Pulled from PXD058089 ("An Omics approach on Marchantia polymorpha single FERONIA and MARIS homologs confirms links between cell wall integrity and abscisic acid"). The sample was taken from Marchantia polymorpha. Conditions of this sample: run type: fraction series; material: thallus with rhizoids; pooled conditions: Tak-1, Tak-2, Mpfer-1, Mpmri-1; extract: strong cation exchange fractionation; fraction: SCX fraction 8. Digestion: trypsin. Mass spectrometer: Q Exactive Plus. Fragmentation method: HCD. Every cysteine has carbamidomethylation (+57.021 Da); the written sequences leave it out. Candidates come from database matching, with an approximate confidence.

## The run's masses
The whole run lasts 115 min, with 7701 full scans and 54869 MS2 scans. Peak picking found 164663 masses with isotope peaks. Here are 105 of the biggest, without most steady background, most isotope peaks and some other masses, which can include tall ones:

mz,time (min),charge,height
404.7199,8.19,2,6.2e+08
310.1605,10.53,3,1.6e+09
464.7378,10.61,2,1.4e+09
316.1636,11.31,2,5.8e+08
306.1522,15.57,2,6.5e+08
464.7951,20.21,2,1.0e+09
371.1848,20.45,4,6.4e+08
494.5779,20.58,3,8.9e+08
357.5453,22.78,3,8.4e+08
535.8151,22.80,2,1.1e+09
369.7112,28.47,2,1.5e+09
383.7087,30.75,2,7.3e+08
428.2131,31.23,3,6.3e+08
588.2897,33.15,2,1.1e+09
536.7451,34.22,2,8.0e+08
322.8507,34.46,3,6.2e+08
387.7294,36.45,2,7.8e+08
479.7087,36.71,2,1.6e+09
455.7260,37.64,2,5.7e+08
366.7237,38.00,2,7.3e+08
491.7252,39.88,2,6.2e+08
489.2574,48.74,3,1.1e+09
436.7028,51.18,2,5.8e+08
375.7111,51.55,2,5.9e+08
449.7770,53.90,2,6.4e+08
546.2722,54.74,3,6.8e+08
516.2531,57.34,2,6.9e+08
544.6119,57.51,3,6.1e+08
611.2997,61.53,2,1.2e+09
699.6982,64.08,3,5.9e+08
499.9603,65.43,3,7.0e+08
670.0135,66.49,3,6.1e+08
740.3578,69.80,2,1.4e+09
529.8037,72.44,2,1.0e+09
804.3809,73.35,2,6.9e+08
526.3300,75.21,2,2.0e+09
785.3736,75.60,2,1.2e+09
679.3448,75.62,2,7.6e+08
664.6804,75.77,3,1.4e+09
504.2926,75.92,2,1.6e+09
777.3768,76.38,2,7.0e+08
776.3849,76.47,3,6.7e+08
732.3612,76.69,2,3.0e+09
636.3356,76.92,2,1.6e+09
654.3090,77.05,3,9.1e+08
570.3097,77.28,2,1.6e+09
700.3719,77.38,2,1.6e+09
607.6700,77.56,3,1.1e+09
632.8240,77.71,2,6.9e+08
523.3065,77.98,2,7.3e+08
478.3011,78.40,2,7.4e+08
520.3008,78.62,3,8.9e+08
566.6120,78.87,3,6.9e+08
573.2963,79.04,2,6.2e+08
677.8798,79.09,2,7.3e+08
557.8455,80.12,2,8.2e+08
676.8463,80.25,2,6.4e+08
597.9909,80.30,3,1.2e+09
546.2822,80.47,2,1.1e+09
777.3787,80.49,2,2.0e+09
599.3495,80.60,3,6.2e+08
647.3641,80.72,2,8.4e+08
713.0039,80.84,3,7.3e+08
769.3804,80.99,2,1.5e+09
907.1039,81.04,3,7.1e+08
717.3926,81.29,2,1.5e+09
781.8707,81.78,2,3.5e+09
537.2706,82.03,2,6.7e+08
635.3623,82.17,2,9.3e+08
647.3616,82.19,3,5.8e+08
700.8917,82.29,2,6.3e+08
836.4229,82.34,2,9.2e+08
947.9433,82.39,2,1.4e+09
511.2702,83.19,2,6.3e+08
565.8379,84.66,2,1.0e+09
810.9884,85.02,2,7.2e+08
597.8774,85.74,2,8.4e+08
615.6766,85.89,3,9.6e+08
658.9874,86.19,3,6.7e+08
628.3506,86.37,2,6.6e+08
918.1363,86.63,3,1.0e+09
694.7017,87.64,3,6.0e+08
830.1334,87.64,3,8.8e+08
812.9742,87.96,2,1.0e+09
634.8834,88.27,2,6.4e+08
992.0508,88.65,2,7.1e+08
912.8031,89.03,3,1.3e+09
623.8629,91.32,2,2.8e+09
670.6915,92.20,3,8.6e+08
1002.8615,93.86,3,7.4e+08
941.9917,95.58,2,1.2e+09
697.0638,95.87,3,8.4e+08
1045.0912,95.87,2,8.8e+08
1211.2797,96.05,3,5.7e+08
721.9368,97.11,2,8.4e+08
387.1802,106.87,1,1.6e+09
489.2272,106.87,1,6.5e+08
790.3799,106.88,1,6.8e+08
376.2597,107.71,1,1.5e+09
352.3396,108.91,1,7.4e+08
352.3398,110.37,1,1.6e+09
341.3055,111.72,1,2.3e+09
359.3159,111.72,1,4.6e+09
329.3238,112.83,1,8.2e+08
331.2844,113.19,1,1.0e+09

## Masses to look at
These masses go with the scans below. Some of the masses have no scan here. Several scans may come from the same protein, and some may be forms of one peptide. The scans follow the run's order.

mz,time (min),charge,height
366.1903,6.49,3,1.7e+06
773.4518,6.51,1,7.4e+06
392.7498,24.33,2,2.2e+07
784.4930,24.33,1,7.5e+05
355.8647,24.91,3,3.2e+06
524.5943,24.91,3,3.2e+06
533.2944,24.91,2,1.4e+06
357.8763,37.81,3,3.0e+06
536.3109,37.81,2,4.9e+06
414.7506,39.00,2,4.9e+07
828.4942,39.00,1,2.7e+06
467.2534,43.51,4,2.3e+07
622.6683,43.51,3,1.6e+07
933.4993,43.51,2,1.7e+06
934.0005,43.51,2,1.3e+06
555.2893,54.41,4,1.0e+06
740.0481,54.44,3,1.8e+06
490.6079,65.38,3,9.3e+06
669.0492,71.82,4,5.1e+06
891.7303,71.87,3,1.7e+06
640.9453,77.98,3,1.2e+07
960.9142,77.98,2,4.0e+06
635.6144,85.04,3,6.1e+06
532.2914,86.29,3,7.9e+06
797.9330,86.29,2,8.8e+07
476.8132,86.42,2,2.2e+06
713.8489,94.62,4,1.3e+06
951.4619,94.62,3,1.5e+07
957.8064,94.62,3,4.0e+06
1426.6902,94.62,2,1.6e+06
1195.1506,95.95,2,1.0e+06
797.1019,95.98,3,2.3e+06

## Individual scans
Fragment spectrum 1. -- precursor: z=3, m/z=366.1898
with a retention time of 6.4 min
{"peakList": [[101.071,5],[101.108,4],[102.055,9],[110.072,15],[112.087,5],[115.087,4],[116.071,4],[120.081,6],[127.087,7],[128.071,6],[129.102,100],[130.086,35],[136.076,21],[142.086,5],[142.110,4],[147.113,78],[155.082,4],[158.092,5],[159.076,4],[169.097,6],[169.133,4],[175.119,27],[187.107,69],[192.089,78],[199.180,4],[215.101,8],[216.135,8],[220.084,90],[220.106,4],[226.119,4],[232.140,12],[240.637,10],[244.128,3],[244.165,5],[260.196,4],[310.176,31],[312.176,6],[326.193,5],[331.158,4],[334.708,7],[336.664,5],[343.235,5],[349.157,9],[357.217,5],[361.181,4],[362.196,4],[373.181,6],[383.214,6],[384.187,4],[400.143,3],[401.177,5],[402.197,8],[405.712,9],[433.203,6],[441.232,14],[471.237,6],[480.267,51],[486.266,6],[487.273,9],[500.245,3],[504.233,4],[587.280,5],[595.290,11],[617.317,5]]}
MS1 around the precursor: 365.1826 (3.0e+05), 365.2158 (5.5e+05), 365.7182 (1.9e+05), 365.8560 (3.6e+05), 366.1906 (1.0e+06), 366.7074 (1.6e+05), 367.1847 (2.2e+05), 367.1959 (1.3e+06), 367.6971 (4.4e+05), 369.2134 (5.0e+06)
Explained peaks:
- y(1), 175.119
- y(2), 312.176
- y(3), 383.214
- y(4), 480.267
- y(4)^2, 240.637
- y(5), 595.290
- y(6)^2, 362.196
- y(7)^2, 405.712
- y(8)^2, 441.232
- b(2), 215.101
- y(1)-NH3, 158.092
- a(2), 187.107
- internal SKD, 331.158
- internal ASKD, 402.197
- imm K, 101.108
- imm H, 110.072
- imm R-NH3, 112.087
Peptide: DVASKDPAHR isolated at M+1 (very strong)
Source protein: RRM domain-containing protein (AXG93_673s1040, A0A176WIH5)

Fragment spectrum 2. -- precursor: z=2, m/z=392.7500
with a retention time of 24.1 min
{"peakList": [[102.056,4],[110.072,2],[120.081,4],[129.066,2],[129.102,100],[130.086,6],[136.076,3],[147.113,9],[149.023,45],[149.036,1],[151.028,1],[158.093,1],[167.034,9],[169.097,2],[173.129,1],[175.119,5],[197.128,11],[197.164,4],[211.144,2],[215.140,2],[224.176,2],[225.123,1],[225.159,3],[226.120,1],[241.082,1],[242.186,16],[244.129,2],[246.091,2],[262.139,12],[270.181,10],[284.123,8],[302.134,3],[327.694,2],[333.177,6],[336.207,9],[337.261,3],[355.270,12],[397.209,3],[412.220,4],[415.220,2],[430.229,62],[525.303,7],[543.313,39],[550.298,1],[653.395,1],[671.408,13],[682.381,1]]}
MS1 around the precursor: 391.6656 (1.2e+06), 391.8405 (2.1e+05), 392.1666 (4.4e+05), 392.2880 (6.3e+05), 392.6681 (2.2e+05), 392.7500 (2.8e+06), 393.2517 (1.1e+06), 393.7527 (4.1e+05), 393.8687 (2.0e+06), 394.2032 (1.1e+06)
Explained peaks:
- y(1), 147.113
- y(2), 262.139
- y(3), 333.177
- y(4), 430.229
- y(5), 543.313
- y(6), 671.408
- y(6)^2, 336.207
- b(2), 242.186
- b(3), 355.270
- y(1)-H2O, 129.102
- y(1)-NH3, 130.086
- y(2)-H2O, 244.129
- y(4)-H2O, 412.220
- y(5)-H2O, 525.303
- y(6)-H2O, 653.395
- y(6)-NH3^2, 327.694
- b(2)-H2O, 224.176
- b(2)-NH3, 225.159
- b(3)-H2O, 337.261
- internal PA, 169.097
- internal IP, 211.144
- internal PAD, 284.123
- internal IPAD, 397.209
Peptide: IKIPADK (very strong)
Source protein: Geranylgeranyl diphosphate reductase, chloroplastic (AXG93_2997s1060, A0A176VRI8)

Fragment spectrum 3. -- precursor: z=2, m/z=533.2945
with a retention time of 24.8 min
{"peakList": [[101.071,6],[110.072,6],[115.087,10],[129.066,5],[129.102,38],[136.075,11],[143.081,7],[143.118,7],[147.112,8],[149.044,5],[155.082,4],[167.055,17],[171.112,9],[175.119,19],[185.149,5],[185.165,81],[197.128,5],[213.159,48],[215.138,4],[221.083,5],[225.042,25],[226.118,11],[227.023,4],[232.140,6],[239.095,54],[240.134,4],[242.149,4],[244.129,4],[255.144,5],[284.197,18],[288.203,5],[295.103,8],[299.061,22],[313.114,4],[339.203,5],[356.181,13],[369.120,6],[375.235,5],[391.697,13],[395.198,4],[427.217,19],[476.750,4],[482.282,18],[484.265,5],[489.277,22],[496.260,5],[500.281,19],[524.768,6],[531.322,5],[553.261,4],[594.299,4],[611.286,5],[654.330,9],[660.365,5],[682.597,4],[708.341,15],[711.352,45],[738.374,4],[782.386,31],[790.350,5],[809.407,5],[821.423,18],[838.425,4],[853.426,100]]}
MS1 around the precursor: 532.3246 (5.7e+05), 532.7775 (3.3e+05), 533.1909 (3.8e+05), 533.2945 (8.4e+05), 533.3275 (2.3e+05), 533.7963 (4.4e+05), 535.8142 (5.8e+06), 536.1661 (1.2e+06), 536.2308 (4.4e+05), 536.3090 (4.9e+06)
Explained peaks:
- y(1), 175.119
- y(2), 288.203
- y(4), 482.282
- y(6), 654.330
- y(7), 711.352
- y(7)^2, 356.181
- y(8), 782.386
- y(8)^2, 391.697
- y(9), 853.426
- y(9)^2, 427.217
- y(10)^2, 476.750
- b(2), 213.159
- b(3), 284.197
- a(2), 185.165
- internal AG-CO, 101.071
- internal AA-CO, 115.087
- internal AG, 129.066
- internal AA, 143.081
- internal VA-CO, 143.118
- internal VA, 171.112
- internal VAA, 242.149
- imm H, 110.072
Peptide: LVAAGGDGHLR (very strong)
Source protein: Anaphase-promoting complex subunit 4 WD40 domain-containing protein (AXG93_406s1060, A0A176VB66)

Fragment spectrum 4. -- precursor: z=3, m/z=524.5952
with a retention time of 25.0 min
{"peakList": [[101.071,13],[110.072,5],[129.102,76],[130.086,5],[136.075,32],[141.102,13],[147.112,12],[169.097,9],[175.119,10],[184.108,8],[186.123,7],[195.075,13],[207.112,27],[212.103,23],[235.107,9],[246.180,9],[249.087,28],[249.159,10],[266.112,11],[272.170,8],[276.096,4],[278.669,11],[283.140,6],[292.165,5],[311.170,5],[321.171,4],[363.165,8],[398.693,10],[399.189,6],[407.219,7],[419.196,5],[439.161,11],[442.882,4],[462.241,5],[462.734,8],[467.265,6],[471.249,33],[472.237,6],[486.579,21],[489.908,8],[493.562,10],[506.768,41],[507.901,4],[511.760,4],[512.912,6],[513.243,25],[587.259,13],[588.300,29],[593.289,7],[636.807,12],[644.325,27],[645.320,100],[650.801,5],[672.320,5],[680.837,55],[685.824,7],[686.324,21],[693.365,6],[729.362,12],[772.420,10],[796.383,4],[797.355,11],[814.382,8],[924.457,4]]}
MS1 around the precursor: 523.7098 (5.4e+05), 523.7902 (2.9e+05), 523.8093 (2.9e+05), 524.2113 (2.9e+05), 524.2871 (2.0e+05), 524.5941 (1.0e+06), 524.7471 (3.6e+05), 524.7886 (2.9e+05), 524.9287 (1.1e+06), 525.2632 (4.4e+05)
Explained peaks:
- y(1), 175.119
- y(2), 272.170
- y(4)^2, 278.669
- y(6)^2, 407.219
- y(7)^2, 471.249
- y(8)^2, 506.768
- y(9)^2, 588.300
- y(10)^2, 645.320
- y(11)^2, 680.837
- y(12)^2, 729.362
- y(12)^3, 486.579
- b(2), 212.103
- b(3), 283.140
- b(11)^2, 650.801
- y(7)-NH3, 924.457
- y(7)-H2O^2, 462.241
- y(7)-NH3^2, 462.734
- y(10)-NH3^2, 636.807
- y(11)-NH3^2, 672.320
- b(2)-NH3, 195.075
- b(3)-NH3, 266.112
- a(2), 184.108
- internal PA-CO, 141.102
- internal PA, 169.097
- internal YA-CO, 207.112
- internal YA, 235.107
- internal YAQ, 363.165
- imm Q, 101.071
- imm Y, 136.075
Peptide: NPANYAQQEQRPR (very strong)
Source protein: Uncharacterized protein (Mp_5g18970, A0AAF6BJX1)

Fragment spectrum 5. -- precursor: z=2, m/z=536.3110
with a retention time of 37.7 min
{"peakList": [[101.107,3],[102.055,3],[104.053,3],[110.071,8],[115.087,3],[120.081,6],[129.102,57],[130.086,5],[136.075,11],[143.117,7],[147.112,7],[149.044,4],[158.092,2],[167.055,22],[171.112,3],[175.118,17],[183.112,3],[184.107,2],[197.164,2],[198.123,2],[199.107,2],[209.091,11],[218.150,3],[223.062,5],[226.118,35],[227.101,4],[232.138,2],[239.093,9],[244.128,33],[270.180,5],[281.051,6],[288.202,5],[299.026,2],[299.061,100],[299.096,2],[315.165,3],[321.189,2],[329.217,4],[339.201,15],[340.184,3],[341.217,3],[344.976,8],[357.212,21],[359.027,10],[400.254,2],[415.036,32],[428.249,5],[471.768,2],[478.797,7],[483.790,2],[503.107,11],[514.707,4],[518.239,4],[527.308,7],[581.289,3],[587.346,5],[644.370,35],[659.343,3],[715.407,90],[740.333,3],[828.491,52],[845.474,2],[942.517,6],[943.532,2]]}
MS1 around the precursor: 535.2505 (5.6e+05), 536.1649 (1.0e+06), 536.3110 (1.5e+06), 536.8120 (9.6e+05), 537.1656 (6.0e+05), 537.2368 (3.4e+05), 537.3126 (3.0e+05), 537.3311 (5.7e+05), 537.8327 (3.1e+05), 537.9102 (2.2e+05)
Explained peaks:
- y(1), 175.118
- y(2), 288.202
- y(5), 587.346
- y(6), 644.370
- y(7), 715.407
- y(8), 828.491
- y(9)^2, 478.797
- b(2), 244.128
- b(3), 357.212
- b(4), 428.249
- y(1)-NH3, 158.092
- b(2)-H2O, 226.118
- b(2)-NH3, 227.101
- b(3)-H2O, 339.201
- b(3)-NH3, 340.184
- a(3), 329.217
- a(4), 400.254
- precursor-H2O^2, 527.308
- imm K, 101.107
- imm E, 102.055
Peptide: DKIAGGEIIR (very strong)
Source protein: Geranylgeranyl diphosphate reductase, chloroplastic (AXG93_2997s1060, A0A176VRI8)

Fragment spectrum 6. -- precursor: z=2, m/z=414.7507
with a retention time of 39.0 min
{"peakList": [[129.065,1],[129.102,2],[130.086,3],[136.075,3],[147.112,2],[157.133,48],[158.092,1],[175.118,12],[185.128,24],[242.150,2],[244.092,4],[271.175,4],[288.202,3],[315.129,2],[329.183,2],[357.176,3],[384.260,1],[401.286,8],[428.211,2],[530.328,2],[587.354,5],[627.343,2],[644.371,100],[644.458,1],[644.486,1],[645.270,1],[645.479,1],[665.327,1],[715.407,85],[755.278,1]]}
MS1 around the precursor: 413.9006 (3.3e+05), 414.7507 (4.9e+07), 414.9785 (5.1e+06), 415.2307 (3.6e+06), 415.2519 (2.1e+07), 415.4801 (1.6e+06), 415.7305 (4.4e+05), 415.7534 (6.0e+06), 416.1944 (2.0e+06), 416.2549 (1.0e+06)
Relative to scan 5, this peptide measures about 243.12 Da lighter. Recurring here: scan 5's y(1), y(2), y(5), y(6) and y(7). Moved by the same mass: scan 5's b(4) to 185.128 (b(2) here).
Explained peaks:
- y(1), 175.118
- y(2), 288.202
- y(3), 401.286
- y(4), 530.328
- y(5), 587.354
- y(6), 644.371
- y(7), 715.407
- b(2), 185.128
- b(3), 242.150
- b(5), 428.211
- y(1)-NH3, 158.092
- y(2)-NH3, 271.175
- y(3)-NH3, 384.260
- y(6)-NH3, 627.343
- a(2), 157.133
- internal AG, 129.065
- internal GGE, 244.092
- internal AGGE, 315.129
- internal GGEI, 357.176
Peptide: IAGGEIIR (very strong)
Source protein: Geranylgeranyl diphosphate reductase, chloroplastic (AXG93_2997s1060, A0A176VRI8)

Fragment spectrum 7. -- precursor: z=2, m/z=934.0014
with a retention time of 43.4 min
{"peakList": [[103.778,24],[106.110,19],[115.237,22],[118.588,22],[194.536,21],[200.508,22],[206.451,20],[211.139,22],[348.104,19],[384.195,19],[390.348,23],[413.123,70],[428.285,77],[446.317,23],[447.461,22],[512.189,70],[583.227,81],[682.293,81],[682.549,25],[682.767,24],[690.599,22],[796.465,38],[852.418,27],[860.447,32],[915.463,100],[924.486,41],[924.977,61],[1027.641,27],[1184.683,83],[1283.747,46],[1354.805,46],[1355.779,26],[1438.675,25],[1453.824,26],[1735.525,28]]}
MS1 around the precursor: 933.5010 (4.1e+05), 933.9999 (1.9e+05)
Explained peaks:
- y(4), 428.285
- y(12), 1184.683
- y(13), 1283.747
- y(14), 1354.805
- b(3), 413.123
- b(4), 512.189
- b(5), 583.227
- b(6), 682.293
- b(17)^2, 860.447
- precursor-H2O^2, 924.486
- precursor-NH3^2, 924.977
Peptide: CDHVAVGTGTVVNKPAIK isolated at M+1 (strong)
Source protein: Geranylgeranyl diphosphate reductase, chloroplastic (AXG93_2997s1060, A0A176VRI8)

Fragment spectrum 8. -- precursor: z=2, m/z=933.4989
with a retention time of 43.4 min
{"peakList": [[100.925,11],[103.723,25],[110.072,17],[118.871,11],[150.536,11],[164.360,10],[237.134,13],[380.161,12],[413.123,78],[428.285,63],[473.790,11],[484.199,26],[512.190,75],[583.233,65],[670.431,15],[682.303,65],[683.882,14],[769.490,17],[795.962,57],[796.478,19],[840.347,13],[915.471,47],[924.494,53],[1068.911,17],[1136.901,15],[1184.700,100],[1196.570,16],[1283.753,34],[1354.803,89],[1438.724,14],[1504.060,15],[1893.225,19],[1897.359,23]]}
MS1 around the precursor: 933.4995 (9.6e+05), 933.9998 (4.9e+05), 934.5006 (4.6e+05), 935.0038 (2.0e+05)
Explained peaks:
- y(4), 428.285
- y(6), 670.431
- y(7), 769.490
- y(12), 1184.700
- y(13), 1283.753
- y(14), 1354.803
- y(16)^2, 795.962
- b(3), 413.123
- b(4), 512.190
- b(5), 583.233
- b(6), 682.303
- b(12), 1196.570
- b(14), 1438.724
- a(4), 484.199
- precursor-H2O^2, 924.494
- internal HV, 237.134
- imm H, 110.072
Peptide: CDHVAVGTGTVVNKPAIK (strong)
Source protein: Geranylgeranyl diphosphate reductase, chloroplastic (AXG93_2997s1060, A0A176VRI8)

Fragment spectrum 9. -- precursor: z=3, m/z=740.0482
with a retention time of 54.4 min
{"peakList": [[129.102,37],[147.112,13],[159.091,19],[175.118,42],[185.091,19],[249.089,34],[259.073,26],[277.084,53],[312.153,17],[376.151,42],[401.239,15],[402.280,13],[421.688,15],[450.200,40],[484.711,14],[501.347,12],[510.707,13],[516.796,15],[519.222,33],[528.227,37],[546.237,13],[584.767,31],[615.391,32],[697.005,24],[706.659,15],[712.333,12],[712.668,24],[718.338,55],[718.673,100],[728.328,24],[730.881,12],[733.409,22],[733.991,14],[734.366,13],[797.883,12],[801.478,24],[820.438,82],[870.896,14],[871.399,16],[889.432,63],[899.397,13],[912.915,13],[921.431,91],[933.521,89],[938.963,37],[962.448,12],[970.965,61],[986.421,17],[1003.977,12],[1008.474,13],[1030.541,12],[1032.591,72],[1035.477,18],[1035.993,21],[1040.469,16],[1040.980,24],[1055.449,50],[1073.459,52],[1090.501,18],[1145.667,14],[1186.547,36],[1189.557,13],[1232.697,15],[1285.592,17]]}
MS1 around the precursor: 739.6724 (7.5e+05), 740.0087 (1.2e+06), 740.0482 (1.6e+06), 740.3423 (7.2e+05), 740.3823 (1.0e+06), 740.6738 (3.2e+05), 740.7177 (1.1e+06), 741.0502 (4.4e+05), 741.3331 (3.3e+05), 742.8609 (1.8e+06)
Explained peaks:
- y(1), 147.112
- y(6), 733.409
- y(7), 820.438
- y(8), 933.521
- y(9), 1032.591
- y(9)^2, 516.796
- y(10), 1145.667
- y(11), 1232.697
- b(6), 728.328
- b(7)^2, 421.688
- b(8), 899.397
- b(8)^2, 450.200
- b(9), 986.421
- b(10), 1073.459
- b(11), 1186.547
- b(12), 1285.592
- y(1)-H2O, 129.102
- b(9)-H2O^2, 484.711
- b(10)-H2O, 1055.449
- b(10)-H2O^2, 528.227
- b(11)-H2O^2, 584.767
- a(8), 871.399
- precursor-NH3^3, 734.366
Peptide: RLNDDNNGSSIVLSSEELKK (very strong)
Source protein: RRM domain-containing protein (AXG93_673s1040, A0A176WIH5)

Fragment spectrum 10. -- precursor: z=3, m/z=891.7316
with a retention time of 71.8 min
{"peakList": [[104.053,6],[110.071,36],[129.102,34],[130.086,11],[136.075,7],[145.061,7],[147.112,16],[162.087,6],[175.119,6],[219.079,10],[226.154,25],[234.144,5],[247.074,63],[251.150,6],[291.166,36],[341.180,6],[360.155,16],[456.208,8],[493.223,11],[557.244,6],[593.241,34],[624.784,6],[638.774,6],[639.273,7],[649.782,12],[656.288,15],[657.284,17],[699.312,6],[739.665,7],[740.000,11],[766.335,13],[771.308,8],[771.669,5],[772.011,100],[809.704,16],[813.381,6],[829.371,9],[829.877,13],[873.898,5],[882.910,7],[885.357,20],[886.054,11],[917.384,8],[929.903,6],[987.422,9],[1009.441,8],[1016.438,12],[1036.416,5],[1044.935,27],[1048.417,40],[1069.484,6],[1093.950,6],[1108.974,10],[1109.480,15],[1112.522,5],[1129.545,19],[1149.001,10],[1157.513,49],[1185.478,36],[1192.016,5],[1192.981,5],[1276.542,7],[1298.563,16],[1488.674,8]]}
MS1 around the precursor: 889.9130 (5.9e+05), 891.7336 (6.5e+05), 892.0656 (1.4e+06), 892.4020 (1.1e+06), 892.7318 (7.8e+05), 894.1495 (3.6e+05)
Explained peaks:
- y(1), 147.112
- y(2), 234.144
- y(3), 291.166
- y(5), 493.223
- y(6), 656.288
- y(7), 771.308
- y(8), 885.357
- y(9), 1048.417
- y(10), 1185.478
- y(10)^2, 593.241
- y(11), 1298.563
- y(11)^2, 649.782
- y(12)^2, 699.312
- y(14)^2, 829.371
- y(16)^2, 929.903
- y(17)^2, 987.422
- y(18)^2, 1044.935
- y(19)^2, 1108.974
- y(20)^2, 1157.513
- y(20)^3, 772.011
- y(21)^3, 809.704
- b(2), 247.074
- b(3), 360.155
- b(9), 1016.438
- b(10)^2, 557.244
- b(11), 1276.542
- b(11)^2, 638.774
- b(14)^2, 813.381
- b(17)^2, 1009.441
- b(20)^2, 1192.016
- y(1)-H2O, 129.102
- y(1)-NH3, 130.086
- y(18)-NH3^2, 1036.416
- y(20)-NH3^2, 1149.001
- a(2), 219.079
- precursor-NH3^3, 886.054
- internal GS, 145.061
- internal PK, 226.154
- internal LH, 251.150
- internal PKD, 341.180
- internal PKDD, 456.208
- internal PKDDNS, 657.284
- imm M, 104.053
- imm H, 110.071
- imm Y, 136.075
- b(11)^2 isotope, 639.273
- y(14)^2 isotope, 829.877
- y(19)^2 isotope, 1109.480
Peptide: MDIPKDDNSPYVLHYNDYSDGSK (very strong)
Source protein: Geranylgeranyl diphosphate reductase, chloroplastic (AXG93_2997s1060, A0A176VRI8)

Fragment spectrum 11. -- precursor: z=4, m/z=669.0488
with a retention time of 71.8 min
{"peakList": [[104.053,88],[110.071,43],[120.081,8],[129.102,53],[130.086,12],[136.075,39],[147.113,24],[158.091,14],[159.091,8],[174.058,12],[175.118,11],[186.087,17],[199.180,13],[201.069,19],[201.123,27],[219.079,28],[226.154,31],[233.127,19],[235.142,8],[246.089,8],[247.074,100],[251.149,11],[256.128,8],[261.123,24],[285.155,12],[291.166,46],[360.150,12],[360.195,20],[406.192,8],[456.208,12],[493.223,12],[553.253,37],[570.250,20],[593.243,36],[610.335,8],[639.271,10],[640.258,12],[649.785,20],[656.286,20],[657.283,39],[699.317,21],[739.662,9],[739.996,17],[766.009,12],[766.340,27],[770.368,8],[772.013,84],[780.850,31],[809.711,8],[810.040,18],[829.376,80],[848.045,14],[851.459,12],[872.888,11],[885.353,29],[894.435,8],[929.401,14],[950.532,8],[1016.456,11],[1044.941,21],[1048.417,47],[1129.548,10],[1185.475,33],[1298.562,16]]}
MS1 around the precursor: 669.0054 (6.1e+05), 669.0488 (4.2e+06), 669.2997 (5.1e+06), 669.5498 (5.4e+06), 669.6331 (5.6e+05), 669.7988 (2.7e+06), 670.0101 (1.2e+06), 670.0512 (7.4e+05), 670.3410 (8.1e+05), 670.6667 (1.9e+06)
Same neutral mass as scan 10, at another charge and at about the same time. Recurring here: that scan's y(10)^2, y(11), y(11)^2, y(12)^2, y(14)^2, y(18)^2, y(20)^3 and y(21)^3.
Explained peaks:
- y(1), 147.113
- y(3), 291.166
- y(4), 406.192
- y(5), 493.223
- y(6), 656.286
- y(8), 885.353
- y(9), 1048.417
- y(10), 1185.475
- y(10)^2, 593.243
- y(11), 1298.562
- y(11)^2, 649.785
- y(12)^2, 699.317
- y(13)^2, 780.850
- y(14)^2, 829.376
- y(14)^3, 553.253
- y(15)^2, 872.888
- y(18)^2, 1044.941
- y(19)^3, 739.662
- y(20)^3, 772.013
- y(21)^3, 809.711
- y(22)^3, 848.045
- b(2), 247.074
- b(8), 929.401
- y(1)-H2O, 129.102
- y(1)-NH3, 130.086
- a(2), 219.079
- internal PK, 226.154
- internal PY-CO, 233.127
- internal LH, 251.149
- internal PY, 261.123
- internal PKDD, 456.208
- internal PKDDN, 570.250
- internal PYVLH, 610.335
- internal PKDDNS, 657.283
- imm M, 104.053
- imm H, 110.071
- imm Y, 136.075
- y(19)^3 isotope, 739.996
- y(21)^3 isotope, 810.040
Peptide: MDIPKDDNSPYVLHYNDYSDGSK (very strong)
Source protein: Geranylgeranyl diphosphate reductase, chloroplastic (AXG93_2997s1060, A0A176VRI8)

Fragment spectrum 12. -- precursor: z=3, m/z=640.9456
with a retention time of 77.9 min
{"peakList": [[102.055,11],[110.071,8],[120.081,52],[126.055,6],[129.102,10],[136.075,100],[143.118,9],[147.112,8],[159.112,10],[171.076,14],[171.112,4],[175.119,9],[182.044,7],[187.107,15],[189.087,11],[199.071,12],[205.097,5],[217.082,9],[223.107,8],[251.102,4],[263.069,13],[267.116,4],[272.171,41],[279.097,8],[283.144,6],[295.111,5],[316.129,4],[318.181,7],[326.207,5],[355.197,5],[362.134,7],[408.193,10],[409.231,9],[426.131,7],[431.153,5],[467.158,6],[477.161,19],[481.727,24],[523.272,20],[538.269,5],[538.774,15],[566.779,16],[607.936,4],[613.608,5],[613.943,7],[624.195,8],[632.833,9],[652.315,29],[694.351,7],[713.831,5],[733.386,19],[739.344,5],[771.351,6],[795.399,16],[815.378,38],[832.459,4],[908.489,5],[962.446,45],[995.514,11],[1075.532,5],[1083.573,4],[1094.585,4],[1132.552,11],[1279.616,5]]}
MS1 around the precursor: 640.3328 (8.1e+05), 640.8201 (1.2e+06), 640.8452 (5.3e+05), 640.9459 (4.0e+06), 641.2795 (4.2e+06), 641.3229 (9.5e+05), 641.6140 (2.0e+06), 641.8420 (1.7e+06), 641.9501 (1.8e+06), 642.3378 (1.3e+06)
Explained peaks:
- y(1), 175.119
- y(2), 272.171
- y(3), 409.231
- y(4), 523.272
- y(5), 652.315
- y(6), 815.378
- y(6)^2, 408.193
- y(7), 962.446
- y(7)^2, 481.727
- y(8), 1075.532
- y(8)^2, 538.269
- y(9), 1132.552
- y(9)^2, 566.779
- y(10), 1279.616
- y(11)^2, 713.831
- y(12)^2, 771.351
- b(2), 217.082
- y(12)-CH4SO^2, 739.344
- b(2)-H2O, 199.071
- b(3)-H2O, 362.134
- b(4)-H2O, 477.161
- b(5)-H2O, 624.195
- a(1), 102.055
- a(2), 189.087
- internal GI-CO, 143.118
- internal GI, 171.112
- internal FG, 205.097
- internal SY-CO, 223.107
- internal SY, 251.102
- internal DM[Oxidation], 263.069
- internal M[Oxidation]F-CO, 267.116
- internal YD, 279.097
- internal M[Oxidation]F, 295.111
- internal FGI, 318.181
- internal YDM[Oxidation], 426.131
- internal DM[Oxidation]FG, 467.158
- imm H, 110.071
- imm F, 120.081
- imm Y, 136.075
Peptide: ESYDM[Oxidation]FGIFYENHPR (very strong)
Source protein: NAD(P)H-quinone oxidoreductase subunit J, chloroplastic (ndhJ, A0A2Z6DT53)

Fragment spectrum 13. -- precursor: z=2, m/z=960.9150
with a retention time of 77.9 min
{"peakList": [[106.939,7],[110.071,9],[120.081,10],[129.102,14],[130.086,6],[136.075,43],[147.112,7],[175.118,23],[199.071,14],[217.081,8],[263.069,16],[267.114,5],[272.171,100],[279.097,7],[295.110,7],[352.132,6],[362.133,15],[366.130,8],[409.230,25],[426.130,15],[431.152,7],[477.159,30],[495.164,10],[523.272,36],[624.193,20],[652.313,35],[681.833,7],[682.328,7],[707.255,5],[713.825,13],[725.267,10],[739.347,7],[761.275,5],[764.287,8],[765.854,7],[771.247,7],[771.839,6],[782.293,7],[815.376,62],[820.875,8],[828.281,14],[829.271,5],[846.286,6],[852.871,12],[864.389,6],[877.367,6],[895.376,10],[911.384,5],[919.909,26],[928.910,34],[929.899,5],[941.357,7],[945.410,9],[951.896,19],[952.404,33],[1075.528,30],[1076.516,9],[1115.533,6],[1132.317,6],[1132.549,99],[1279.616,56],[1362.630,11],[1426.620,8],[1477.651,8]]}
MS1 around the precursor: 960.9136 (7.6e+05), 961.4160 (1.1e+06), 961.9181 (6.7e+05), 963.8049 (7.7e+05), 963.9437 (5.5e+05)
Same neutral mass as scan 12, in a different charge state and at about the same time. The peaks in common include that scan's y(3), y(4), y(5), y(6), y(8), y(9), y(10) and y(11)^2.
Explained peaks:
- y(1), 175.118
- y(2), 272.171
- y(3), 409.230
- y(4), 523.272
- y(5), 652.313
- y(6), 815.376
- y(8), 1075.528
- y(9), 1132.549
- y(10), 1279.616
- y(11)^2, 713.825
- y(13)^2, 852.871
- b(2), 217.081
- b(7), 846.286
- y(7)-NH3, 945.410
- y(11)-CH4SO^2, 681.833
- y(13)-CH4SO^2, 820.875
- b(2)-H2O, 199.071
- b(3)-H2O, 362.133
- b(4)-H2O, 477.159
- b(5)-H2O, 624.193
- b(7)-CH4SO, 782.293
- b(7)-H2O, 828.281
- b(8)-CH4SO, 895.376
- precursor-CH4SO^2, 928.910
- precursor-NH3^2, 952.404
- internal DM[Oxidation], 263.069
- internal M[Oxidation]F-CO, 267.114
- internal YD, 279.097
- internal M[Oxidation]F, 295.110
- internal M[Oxidation]FG, 352.132
- internal SYD, 366.130
- internal YDM[Oxidation], 426.130
- imm H, 110.071
- imm F, 120.081
- imm Y, 136.075
Peptide: ESYDM[Oxidation]FGIFYENHPR (very strong)
Source protein: NAD(P)H-quinone oxidoreductase subunit J, chloroplastic (ndhJ, A0A2Z6DT53)

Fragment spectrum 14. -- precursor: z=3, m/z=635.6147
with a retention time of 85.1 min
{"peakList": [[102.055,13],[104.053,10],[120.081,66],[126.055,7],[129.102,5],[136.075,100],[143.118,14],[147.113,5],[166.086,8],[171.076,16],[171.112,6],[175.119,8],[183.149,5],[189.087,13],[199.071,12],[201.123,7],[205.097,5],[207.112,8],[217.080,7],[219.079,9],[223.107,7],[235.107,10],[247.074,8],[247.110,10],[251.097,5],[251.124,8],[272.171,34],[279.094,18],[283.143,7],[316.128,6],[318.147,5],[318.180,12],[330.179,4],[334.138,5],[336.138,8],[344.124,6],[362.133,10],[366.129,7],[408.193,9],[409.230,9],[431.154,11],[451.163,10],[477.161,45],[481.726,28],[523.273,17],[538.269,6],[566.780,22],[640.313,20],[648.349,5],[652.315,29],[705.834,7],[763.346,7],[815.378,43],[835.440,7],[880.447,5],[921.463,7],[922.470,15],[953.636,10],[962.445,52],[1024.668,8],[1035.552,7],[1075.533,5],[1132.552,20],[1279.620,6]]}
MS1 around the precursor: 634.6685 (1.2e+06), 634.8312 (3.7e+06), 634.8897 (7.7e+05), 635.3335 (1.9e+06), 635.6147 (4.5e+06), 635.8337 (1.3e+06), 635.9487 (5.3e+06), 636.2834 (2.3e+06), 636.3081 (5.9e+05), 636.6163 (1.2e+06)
Against scan 12, the neutral mass is about 15.99 Da lighter. Shared peaks include that scan's y(6)^2, y(7), y(7)^2, y(8), y(8)^2, y(9), y(9)^2 and y(10). Moved by the same mass, divided by the ion's charge: scan 12's y(11)^2 to 705.834, y(12)^2 to 763.346.
Explained peaks:
- y(1), 175.119
- y(2), 272.171
- y(3), 409.230
- y(4), 523.273
- y(5), 652.315
- y(6), 815.378
- y(6)^2, 408.193
- y(7), 962.445
- y(7)^2, 481.726
- y(8), 1075.533
- y(8)^2, 538.269
- y(9), 1132.552
- y(9)^2, 566.780
- y(10), 1279.620
- y(10)^2, 640.313
- y(11)^2, 705.834
- y(12)^2, 763.346
- b(2), 217.080
- y(5)-NH3^2, 318.147
- b(2)-H2O, 199.071
- b(3)-H2O, 362.133
- b(4)-H2O, 477.161
- a(1), 102.055
- a(2), 189.087
- internal GI-CO, 143.118
- internal GI, 171.112
- internal FG, 205.097
- internal DM-CO, 219.079
- internal DM, 247.074
- internal YD, 279.094
- internal FGI, 318.180
- internal MFG, 336.138
- internal SYD, 366.129
- internal DMFG, 451.163
- imm M, 104.053
- imm F, 120.081
- imm Y, 136.075
Peptide: ESYDMFGIFYENHPR (very strong)
Source protein: NAD(P)H-quinone oxidoreductase subunit J, chloroplastic (ndhJ, A0A2Z6DT53)

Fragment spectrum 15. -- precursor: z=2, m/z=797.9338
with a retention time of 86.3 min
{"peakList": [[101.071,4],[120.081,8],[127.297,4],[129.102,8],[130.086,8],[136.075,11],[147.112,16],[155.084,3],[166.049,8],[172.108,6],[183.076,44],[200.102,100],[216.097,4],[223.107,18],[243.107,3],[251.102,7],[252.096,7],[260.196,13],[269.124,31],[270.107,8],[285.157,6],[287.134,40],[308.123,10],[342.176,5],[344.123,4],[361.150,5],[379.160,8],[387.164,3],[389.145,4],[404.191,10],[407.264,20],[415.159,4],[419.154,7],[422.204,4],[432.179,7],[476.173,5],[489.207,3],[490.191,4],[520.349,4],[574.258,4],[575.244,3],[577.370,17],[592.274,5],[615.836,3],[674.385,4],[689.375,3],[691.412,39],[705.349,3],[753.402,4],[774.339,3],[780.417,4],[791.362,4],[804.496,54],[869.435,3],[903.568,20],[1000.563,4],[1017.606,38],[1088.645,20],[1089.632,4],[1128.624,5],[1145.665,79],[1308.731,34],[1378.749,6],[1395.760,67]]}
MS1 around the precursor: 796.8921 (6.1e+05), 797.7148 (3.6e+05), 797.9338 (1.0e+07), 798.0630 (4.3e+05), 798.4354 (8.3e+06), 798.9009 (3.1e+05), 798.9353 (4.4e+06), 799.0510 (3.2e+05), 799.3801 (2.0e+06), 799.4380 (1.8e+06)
Explained peaks:
- y(1), 147.112
- y(2), 260.196
- y(3), 407.264
- y(4), 520.349
- y(5), 577.370
- y(6), 691.412
- y(7), 804.496
- y(8), 903.568
- y(9), 1017.606
- y(10), 1088.645
- y(11), 1145.665
- y(12), 1308.731
- y(13), 1395.760
- b(2), 200.102
- b(3), 287.134
- b(8), 791.362
- y(1)-H2O, 129.102
- y(1)-NH3, 130.086
- y(6)-NH3, 674.385
- y(13)-H2O^2, 689.375
- y(14)-H2O^2, 753.402
- b(2)-NH3, 183.076
- b(3)-H2O, 269.124
- b(3)-NH3, 270.107
- b(5)-H2O, 489.207
- b(5)-NH3, 490.191
- b(8)-NH3, 774.339
- a(2), 172.108
- internal QS, 216.097
- internal SY-CO, 223.107
- internal GAN, 243.107
- internal SY, 251.102
- internal ANV, 285.157
- internal SYG, 308.123
- internal GANV, 342.176
- internal QSY-H2O, 361.150
- internal QSY, 379.160
- imm Q, 101.071
- imm F, 120.081
- imm Y, 136.075
Peptide: AQSYGANVINGLFLK (very strong)
Source protein: Geranylgeranyl diphosphate reductase, chloroplastic (AXG93_2997s1060, A0A176VRI8)

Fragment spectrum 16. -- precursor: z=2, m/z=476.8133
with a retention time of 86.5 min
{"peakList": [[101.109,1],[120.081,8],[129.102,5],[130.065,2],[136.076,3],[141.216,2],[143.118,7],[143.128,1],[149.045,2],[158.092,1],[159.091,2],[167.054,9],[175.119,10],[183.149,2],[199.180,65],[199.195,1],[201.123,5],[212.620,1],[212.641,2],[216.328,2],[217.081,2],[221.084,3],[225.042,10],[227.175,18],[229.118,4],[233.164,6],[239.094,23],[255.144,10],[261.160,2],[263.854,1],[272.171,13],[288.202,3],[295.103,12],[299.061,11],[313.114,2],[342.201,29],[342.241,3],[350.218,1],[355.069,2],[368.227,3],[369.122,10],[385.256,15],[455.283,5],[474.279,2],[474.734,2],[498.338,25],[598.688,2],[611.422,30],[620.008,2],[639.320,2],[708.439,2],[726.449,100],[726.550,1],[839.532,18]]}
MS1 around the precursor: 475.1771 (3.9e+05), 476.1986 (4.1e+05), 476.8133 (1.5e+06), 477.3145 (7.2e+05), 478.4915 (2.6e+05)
Explained peaks:
- y(1), 175.119
- y(2), 272.171
- y(3), 385.256
- y(4), 498.338
- y(5), 611.422
- y(6), 726.449
- y(7), 839.532
- b(2), 227.175
- b(3), 342.201
- b(4), 455.283
- y(1)-NH3, 158.092
- y(2)-NH3, 255.144
- y(3)-NH3, 368.227
- y(6)-H2O, 708.439
- a(2), 199.180
- internal LD-CO, 201.123
- internal LD, 229.118
Peptide: LLDLLLPR (very strong)
Source protein: Uncharacterized protein (Mp_5g18970, A0AAF6BJX1)

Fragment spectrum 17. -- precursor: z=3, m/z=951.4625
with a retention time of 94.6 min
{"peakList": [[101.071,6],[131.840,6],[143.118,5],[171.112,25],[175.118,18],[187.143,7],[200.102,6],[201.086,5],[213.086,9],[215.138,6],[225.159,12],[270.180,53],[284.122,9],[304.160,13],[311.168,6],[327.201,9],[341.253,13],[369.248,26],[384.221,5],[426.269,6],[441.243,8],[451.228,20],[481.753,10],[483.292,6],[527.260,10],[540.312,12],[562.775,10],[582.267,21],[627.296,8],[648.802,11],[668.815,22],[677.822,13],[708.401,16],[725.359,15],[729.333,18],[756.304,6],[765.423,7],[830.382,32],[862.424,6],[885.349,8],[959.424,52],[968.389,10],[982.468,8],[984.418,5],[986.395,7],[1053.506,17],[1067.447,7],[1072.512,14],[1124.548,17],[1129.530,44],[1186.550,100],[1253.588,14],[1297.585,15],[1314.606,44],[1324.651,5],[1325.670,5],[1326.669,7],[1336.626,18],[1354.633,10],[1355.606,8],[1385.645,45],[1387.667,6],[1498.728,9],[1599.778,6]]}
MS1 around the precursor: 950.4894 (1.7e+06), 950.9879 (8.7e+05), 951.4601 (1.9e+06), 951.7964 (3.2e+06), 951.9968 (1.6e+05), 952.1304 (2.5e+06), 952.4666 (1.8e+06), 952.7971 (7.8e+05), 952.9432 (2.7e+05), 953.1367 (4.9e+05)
Explained peaks:
- y(1), 175.118
- y(2), 304.160
- y(3), 451.228
- y(4), 582.267
- y(5), 729.333
- y(6), 830.382
- y(7), 959.424
- y(8), 1072.512
- y(9), 1129.530
- y(10), 1186.550
- y(11), 1314.606
- y(12), 1385.645
- y(13), 1498.728
- y(14), 1599.778
- b(2), 171.112
- b(3), 270.180
- b(4), 369.248
- b(5), 426.269
- b(6), 483.292
- b(7), 540.312
- b(9), 708.401
- b(10), 765.423
- b(12), 982.468
- b(13), 1053.506
- b(14), 1124.548
- b(15), 1253.588
- b(16), 1354.633
- y(11)-NH3, 1297.585
- y(11)-H2O^2, 648.802
- b(16)-H2O, 1336.626
- a(2), 143.118
- a(4), 341.253
- internal TL-CO, 187.143
- internal AQ, 200.102
- internal AE, 201.086
- internal TL, 215.138
- internal AVVG, 327.201
- imm Q, 101.071
Peptide: VAVVGGGPAGGCAAETLAQGGIETFMFER (very strong)
Source protein: Geranylgeranyl diphosphate reductase, chloroplastic (AXG93_2997s1060, A0A176VRI8)

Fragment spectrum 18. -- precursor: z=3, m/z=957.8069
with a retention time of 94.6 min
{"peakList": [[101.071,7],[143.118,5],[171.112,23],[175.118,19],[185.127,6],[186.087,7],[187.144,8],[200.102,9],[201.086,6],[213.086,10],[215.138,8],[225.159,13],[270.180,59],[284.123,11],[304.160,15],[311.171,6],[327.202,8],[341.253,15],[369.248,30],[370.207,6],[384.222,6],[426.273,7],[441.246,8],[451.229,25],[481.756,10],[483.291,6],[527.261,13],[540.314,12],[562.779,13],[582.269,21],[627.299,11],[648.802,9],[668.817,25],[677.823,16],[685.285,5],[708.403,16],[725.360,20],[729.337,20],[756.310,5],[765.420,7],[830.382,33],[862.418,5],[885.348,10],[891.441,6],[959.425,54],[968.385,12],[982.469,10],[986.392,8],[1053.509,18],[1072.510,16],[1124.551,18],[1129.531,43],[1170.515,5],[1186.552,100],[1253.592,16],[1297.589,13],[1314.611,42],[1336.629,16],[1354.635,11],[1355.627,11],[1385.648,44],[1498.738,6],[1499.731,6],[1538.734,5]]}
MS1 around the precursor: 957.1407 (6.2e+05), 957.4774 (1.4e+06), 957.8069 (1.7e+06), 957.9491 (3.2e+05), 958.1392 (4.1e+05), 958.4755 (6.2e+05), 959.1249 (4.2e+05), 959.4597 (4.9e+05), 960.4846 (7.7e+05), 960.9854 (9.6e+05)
Explained peaks:
- y(1), 175.118
- y(2), 304.160
- y(3), 451.229
- y(4), 582.269
- y(5), 729.337
- y(6), 830.382
- y(7), 959.425
- y(8), 1072.510
- y(9), 1129.531
- y(10), 1186.552
- y(11), 1314.611
- y(12), 1385.648
- y(13), 1498.738
- b(2), 171.112
- b(3), 270.180
- b(4), 369.248
- b(5), 426.273
- b(6), 483.291
- b(7), 540.314
- y(11)-NH3, 1297.589
- y(11)-H2O^2, 648.802
- a(2), 143.118
- a(4), 341.253
- internal LA, 185.127
- internal QG, 186.087
- internal TL-CO, 187.144
- internal AQ, 200.102
- internal AE, 201.086
- internal TL, 215.138
- internal AVVG, 327.202
- internal LAQG, 370.207
- imm Q, 101.071
- y(13) isotope, 1499.731
Peptide: VAVVGGGP[Oxidation]AGGCAAETLAQGGIETFMFER isolated at M+3 (strong)
Source protein: Geranylgeranyl diphosphate reductase, chloroplastic (AXG93_2997s1060, A0A176VRI8)

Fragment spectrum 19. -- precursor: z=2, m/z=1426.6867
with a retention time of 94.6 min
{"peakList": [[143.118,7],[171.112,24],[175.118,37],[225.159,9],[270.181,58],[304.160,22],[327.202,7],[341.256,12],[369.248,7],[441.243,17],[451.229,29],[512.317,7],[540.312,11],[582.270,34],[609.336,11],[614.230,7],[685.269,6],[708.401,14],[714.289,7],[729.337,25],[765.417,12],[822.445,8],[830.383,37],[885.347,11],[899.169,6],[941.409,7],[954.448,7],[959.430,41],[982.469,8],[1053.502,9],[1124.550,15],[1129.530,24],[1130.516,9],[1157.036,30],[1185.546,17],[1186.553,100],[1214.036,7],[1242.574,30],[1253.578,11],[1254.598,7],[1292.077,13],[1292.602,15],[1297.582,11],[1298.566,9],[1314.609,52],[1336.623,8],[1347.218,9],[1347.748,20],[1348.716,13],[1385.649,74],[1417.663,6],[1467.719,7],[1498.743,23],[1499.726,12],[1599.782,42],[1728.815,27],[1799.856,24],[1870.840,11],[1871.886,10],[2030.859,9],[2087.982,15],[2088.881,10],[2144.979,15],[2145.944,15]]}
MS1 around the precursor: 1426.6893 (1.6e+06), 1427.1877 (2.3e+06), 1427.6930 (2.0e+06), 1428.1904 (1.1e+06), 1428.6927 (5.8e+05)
Same neutral mass as scan 17, at another charge and at about the same time. The peaks in common include that scan's y(6), y(7), y(9), y(10), y(11), y(12), y(13) and y(14).
Explained peaks:
- y(1), 175.118
- y(2), 304.160
- y(3), 451.229
- y(4), 582.270
- y(5), 729.337
- y(6), 830.383
- y(7), 959.430
- y(9), 1129.530
- y(10), 1186.553
- y(11), 1314.609
- y(12), 1385.649
- y(13), 1498.743
- y(14), 1599.782
- y(15), 1728.815
- y(16), 1799.856
- y(20), 2144.979
- y(22)^2, 1157.036
- y(23)^2, 1185.546
- y(25)^2, 1242.574
- b(2), 171.112
- b(3), 270.181
- b(4), 369.248
- b(7), 540.312
- b(9), 708.401
- b(10), 765.417
- b(11), 822.445
- b(12), 982.469
- b(13), 1053.502
- b(14), 1124.550
- b(15), 1253.578
- b(17), 1467.719
- y(7)-H2O, 941.409
- y(11)-NH3, 1297.582
- b(16)-H2O, 1336.623
- a(2), 143.118
- a(4), 341.256
- a(7), 512.317
- precursor-H2O^2, 1417.663
- internal AVVG, 327.202
Peptide: VAVVGGGPAGGCAAETLAQGGIETFMFER (very strong)
Source protein: Geranylgeranyl diphosphate reductase, chloroplastic (AXG93_2997s1060, A0A176VRI8)

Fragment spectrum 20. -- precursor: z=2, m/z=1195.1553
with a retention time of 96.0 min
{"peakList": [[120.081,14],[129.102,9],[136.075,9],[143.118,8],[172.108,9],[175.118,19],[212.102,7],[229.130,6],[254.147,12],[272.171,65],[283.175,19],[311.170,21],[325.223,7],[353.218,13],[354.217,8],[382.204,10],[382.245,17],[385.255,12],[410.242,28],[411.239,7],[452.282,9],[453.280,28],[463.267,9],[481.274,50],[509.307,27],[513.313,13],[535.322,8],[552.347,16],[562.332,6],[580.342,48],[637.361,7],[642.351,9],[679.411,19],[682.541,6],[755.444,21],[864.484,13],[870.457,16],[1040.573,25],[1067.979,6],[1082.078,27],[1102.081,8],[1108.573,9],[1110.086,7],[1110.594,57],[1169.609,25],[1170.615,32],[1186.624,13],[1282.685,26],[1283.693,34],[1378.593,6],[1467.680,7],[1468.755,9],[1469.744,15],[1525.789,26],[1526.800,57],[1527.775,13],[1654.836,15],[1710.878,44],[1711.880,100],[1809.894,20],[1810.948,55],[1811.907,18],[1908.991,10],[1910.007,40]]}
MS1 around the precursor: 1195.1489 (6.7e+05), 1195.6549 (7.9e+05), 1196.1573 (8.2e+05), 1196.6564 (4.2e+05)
Explained peaks:
- y(1), 175.118
- y(2), 272.171
- y(3), 385.255
- y(4), 513.313
- y(5), 642.351
- y(6), 755.444
- y(7), 870.457
- y(9), 1040.573
- y(10), 1169.609
- y(11), 1282.685
- y(12), 1468.755
- y(13), 1525.789
- y(15), 1710.878
- y(17), 1908.991
- y(21)^2, 1110.086
- b(5), 382.204
- b(6), 481.274
- b(7), 580.342
- b(8), 679.411
- b(10), 864.484
- b(6)-H2O, 463.267
- b(7)-H2O, 562.332
- a(2), 143.118
- a(6), 453.280
- a(7), 552.347
- precursor-NH3^2, 1186.624
- internal GPG, 212.102
- internal VGP, 254.147
- internal VGPG, 311.170
- internal PGVV, 353.218
- internal PGVVV, 452.282
- internal PGVVVG, 509.307
- y(10) isotope, 1170.615
- y(11) isotope, 1283.693
Peptide: AVGPGVVVGQGWIEGLDLEQIPR (strong)
Source protein: Uncharacterized protein (Mp_5g18970, A0AAF6BJX1)

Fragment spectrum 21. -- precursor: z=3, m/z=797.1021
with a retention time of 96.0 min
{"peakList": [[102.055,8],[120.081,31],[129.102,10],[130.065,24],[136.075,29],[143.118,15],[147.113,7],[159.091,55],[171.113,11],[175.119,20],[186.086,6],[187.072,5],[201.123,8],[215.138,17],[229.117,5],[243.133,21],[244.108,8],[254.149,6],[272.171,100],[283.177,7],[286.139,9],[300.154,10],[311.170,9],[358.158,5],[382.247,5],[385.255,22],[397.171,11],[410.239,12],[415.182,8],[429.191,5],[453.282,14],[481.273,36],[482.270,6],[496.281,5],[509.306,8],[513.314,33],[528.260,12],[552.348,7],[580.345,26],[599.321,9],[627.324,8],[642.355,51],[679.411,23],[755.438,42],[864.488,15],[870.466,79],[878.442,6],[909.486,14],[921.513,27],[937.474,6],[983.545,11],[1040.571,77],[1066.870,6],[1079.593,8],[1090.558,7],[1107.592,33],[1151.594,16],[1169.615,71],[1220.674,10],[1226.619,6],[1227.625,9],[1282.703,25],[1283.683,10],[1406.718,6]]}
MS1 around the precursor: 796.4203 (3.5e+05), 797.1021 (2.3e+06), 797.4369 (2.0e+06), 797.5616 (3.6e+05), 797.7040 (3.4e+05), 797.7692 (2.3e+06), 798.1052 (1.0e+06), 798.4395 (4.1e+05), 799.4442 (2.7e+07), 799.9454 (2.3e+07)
The same neutral mass as scan 20, in a different charge state and at about the same time. Recurring here: that scan's y(3), y(4), y(5), y(6), y(7), y(9), y(10) and y(11).
Explained peaks:
- y(1), 175.119
- y(2), 272.171
- y(3), 385.255
- y(4), 513.314
- y(5), 642.355
- y(6), 755.438
- y(7), 870.466
- y(8), 983.545
- y(9), 1040.571
- y(10), 1169.615
- y(11), 1282.703
- b(2), 171.113
- b(6), 481.273
- b(7), 580.345
- b(8), 679.411
- b(10), 864.488
- b(11), 921.513
- b(12), 1107.592
- b(13), 1220.674
- y(4)-NH3, 496.281
- y(10)-H2O, 1151.594
- b(12)-NH3, 1090.558
- a(2), 143.118
- a(6), 453.282
- a(7), 552.348
- a(12), 1079.593
- internal GQ, 186.086
- internal EG, 187.072
- internal LD-CO, 201.123
- internal IE-CO, 215.138
- internal LD, 229.117
- internal IE, 243.133
- internal GW, 244.108
- internal VGP, 254.149
- internal GLD, 286.139
- internal IEG, 300.154
- internal VGPG, 311.170
- internal DLE, 358.158
- internal EGLD, 415.182
- internal PGVVVG, 509.306
- imm E, 102.055
- imm W, 159.091
Peptide: AVGPGVVVGQGWIEGLDLEQIPR (very strong)
Source protein: Uncharacterized protein (Mp_5g18970, A0AAF6BJX1)

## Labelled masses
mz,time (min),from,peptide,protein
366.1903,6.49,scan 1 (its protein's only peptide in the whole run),DVASKDPAHR isolated at M+1,RRM domain-containing protein (A0A176WIH5) (rests on one peptide)
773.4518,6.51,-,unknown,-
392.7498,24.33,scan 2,IKIPADK,"Geranylgeranyl diphosphate reductase, chloroplastic (A0A176VRI8)"
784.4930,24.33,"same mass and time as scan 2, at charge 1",IKIPADK,"Geranylgeranyl diphosphate reductase, chloroplastic (A0A176VRI8)"
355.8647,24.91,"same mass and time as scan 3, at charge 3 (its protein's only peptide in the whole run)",LVAAGGDGHLR,Anaphase-promoting complex subunit 4 WD40 domain-containing protein (A0A176VB66) (rests on one peptide)
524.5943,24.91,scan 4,NPANYAQQEQRPR,Uncharacterized protein (A0AAF6BJX1)
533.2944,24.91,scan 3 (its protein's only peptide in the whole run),LVAAGGDGHLR,Anaphase-promoting complex subunit 4 WD40 domain-containing protein (A0A176VB66) (rests on one peptide)
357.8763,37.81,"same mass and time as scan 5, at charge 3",DKIAGGEIIR,"Geranylgeranyl diphosphate reductase, chloroplastic (A0A176VRI8)"
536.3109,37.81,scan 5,DKIAGGEIIR,"Geranylgeranyl diphosphate reductase, chloroplastic (A0A176VRI8)"
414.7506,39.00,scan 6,IAGGEIIR,"Geranylgeranyl diphosphate reductase, chloroplastic (A0A176VRI8)"
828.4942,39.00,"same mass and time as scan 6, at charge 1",IAGGEIIR,"Geranylgeranyl diphosphate reductase, chloroplastic (A0A176VRI8)"
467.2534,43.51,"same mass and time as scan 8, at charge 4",CDHVAVGTGTVVNKPAIK,"Geranylgeranyl diphosphate reductase, chloroplastic (A0A176VRI8)"
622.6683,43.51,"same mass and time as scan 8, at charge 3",CDHVAVGTGTVVNKPAIK,"Geranylgeranyl diphosphate reductase, chloroplastic (A0A176VRI8)"
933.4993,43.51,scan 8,CDHVAVGTGTVVNKPAIK,"Geranylgeranyl diphosphate reductase, chloroplastic (A0A176VRI8)"
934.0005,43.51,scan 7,CDHVAVGTGTVVNKPAIK isolated at M+1,"Geranylgeranyl diphosphate reductase, chloroplastic (A0A176VRI8)"
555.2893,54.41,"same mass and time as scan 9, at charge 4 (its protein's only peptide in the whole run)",RLNDDNNGSSIVLSSEELKK,RRM domain-containing protein (A0A176WIH5) (rests on one peptide)
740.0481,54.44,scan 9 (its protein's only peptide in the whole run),RLNDDNNGSSIVLSSEELKK,RRM domain-containing protein (A0A176WIH5) (rests on one peptide)
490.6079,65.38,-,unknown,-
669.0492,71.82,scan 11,MDIPKDDNSPYVLHYNDYSDGSK,"Geranylgeranyl diphosphate reductase, chloroplastic (A0A176VRI8)"
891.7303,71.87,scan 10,MDIPKDDNSPYVLHYNDYSDGSK,"Geranylgeranyl diphosphate reductase, chloroplastic (A0A176VRI8)"
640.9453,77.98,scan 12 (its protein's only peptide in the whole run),ESYDM[Oxidation]FGIFYENHPR,ndhJ (rests on one peptide)
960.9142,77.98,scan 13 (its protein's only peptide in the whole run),ESYDM[Oxidation]FGIFYENHPR,ndhJ (rests on one peptide)
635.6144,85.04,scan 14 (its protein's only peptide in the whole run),ESYDMFGIFYENHPR,ndhJ (rests on one peptide)
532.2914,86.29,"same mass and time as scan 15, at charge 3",AQSYGANVINGLFLK,"Geranylgeranyl diphosphate reductase, chloroplastic (A0A176VRI8)"
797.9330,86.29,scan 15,AQSYGANVINGLFLK,"Geranylgeranyl diphosphate reductase, chloroplastic (A0A176VRI8)"
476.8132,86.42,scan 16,LLDLLLPR,Uncharacterized protein (A0AAF6BJX1)
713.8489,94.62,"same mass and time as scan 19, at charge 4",VAVVGGGPAGGCAAETLAQGGIETFMFER,"Geranylgeranyl diphosphate reductase, chloroplastic (A0A176VRI8)"
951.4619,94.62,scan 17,VAVVGGGPAGGCAAETLAQGGIETFMFER,"Geranylgeranyl diphosphate reductase, chloroplastic (A0A176VRI8)"
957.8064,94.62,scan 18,VAVVGGGP[Oxidation]AGGCAAETLAQGGIETFMFER isolated at M+3,"Geranylgeranyl diphosphate reductase, chloroplastic (A0A176VRI8)"
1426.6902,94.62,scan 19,VAVVGGGPAGGCAAETLAQGGIETFMFER,"Geranylgeranyl diphosphate reductase, chloroplastic (A0A176VRI8)"
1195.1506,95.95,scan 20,AVGPGVVVGQGWIEGLDLEQIPR,Uncharacterized protein (A0AAF6BJX1)
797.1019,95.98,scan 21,AVGPGVVVGQGWIEGLDLEQIPR,Uncharacterized protein (A0AAF6BJX1)

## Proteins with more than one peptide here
- Scans 1 and 9: 2 peptides of RRM domain-containing protein (AXG93_673s1040, A0A176WIH5). These scans cover residues 23-42 and 93-102 of its 387 residues.
- Scans 2, 5, 6, 7, 8, 10, 11, 15, 17, 18 and 19: 7 peptides of Geranylgeranyl diphosphate reductase, chloroplastic (AXG93_2997s1060, A0A176VRI8). These scans cover residues 119-147, 219-256, 297-303, 331-348 and 360-369 of its 556 residues.
- Scans 4, 16, 20 and 21: 3 peptides of Uncharacterized protein (Mp_5g18970, A0AAF6BJX1). These scans cover residues 82-94, 167-174 and 322-344 of its 357 residues.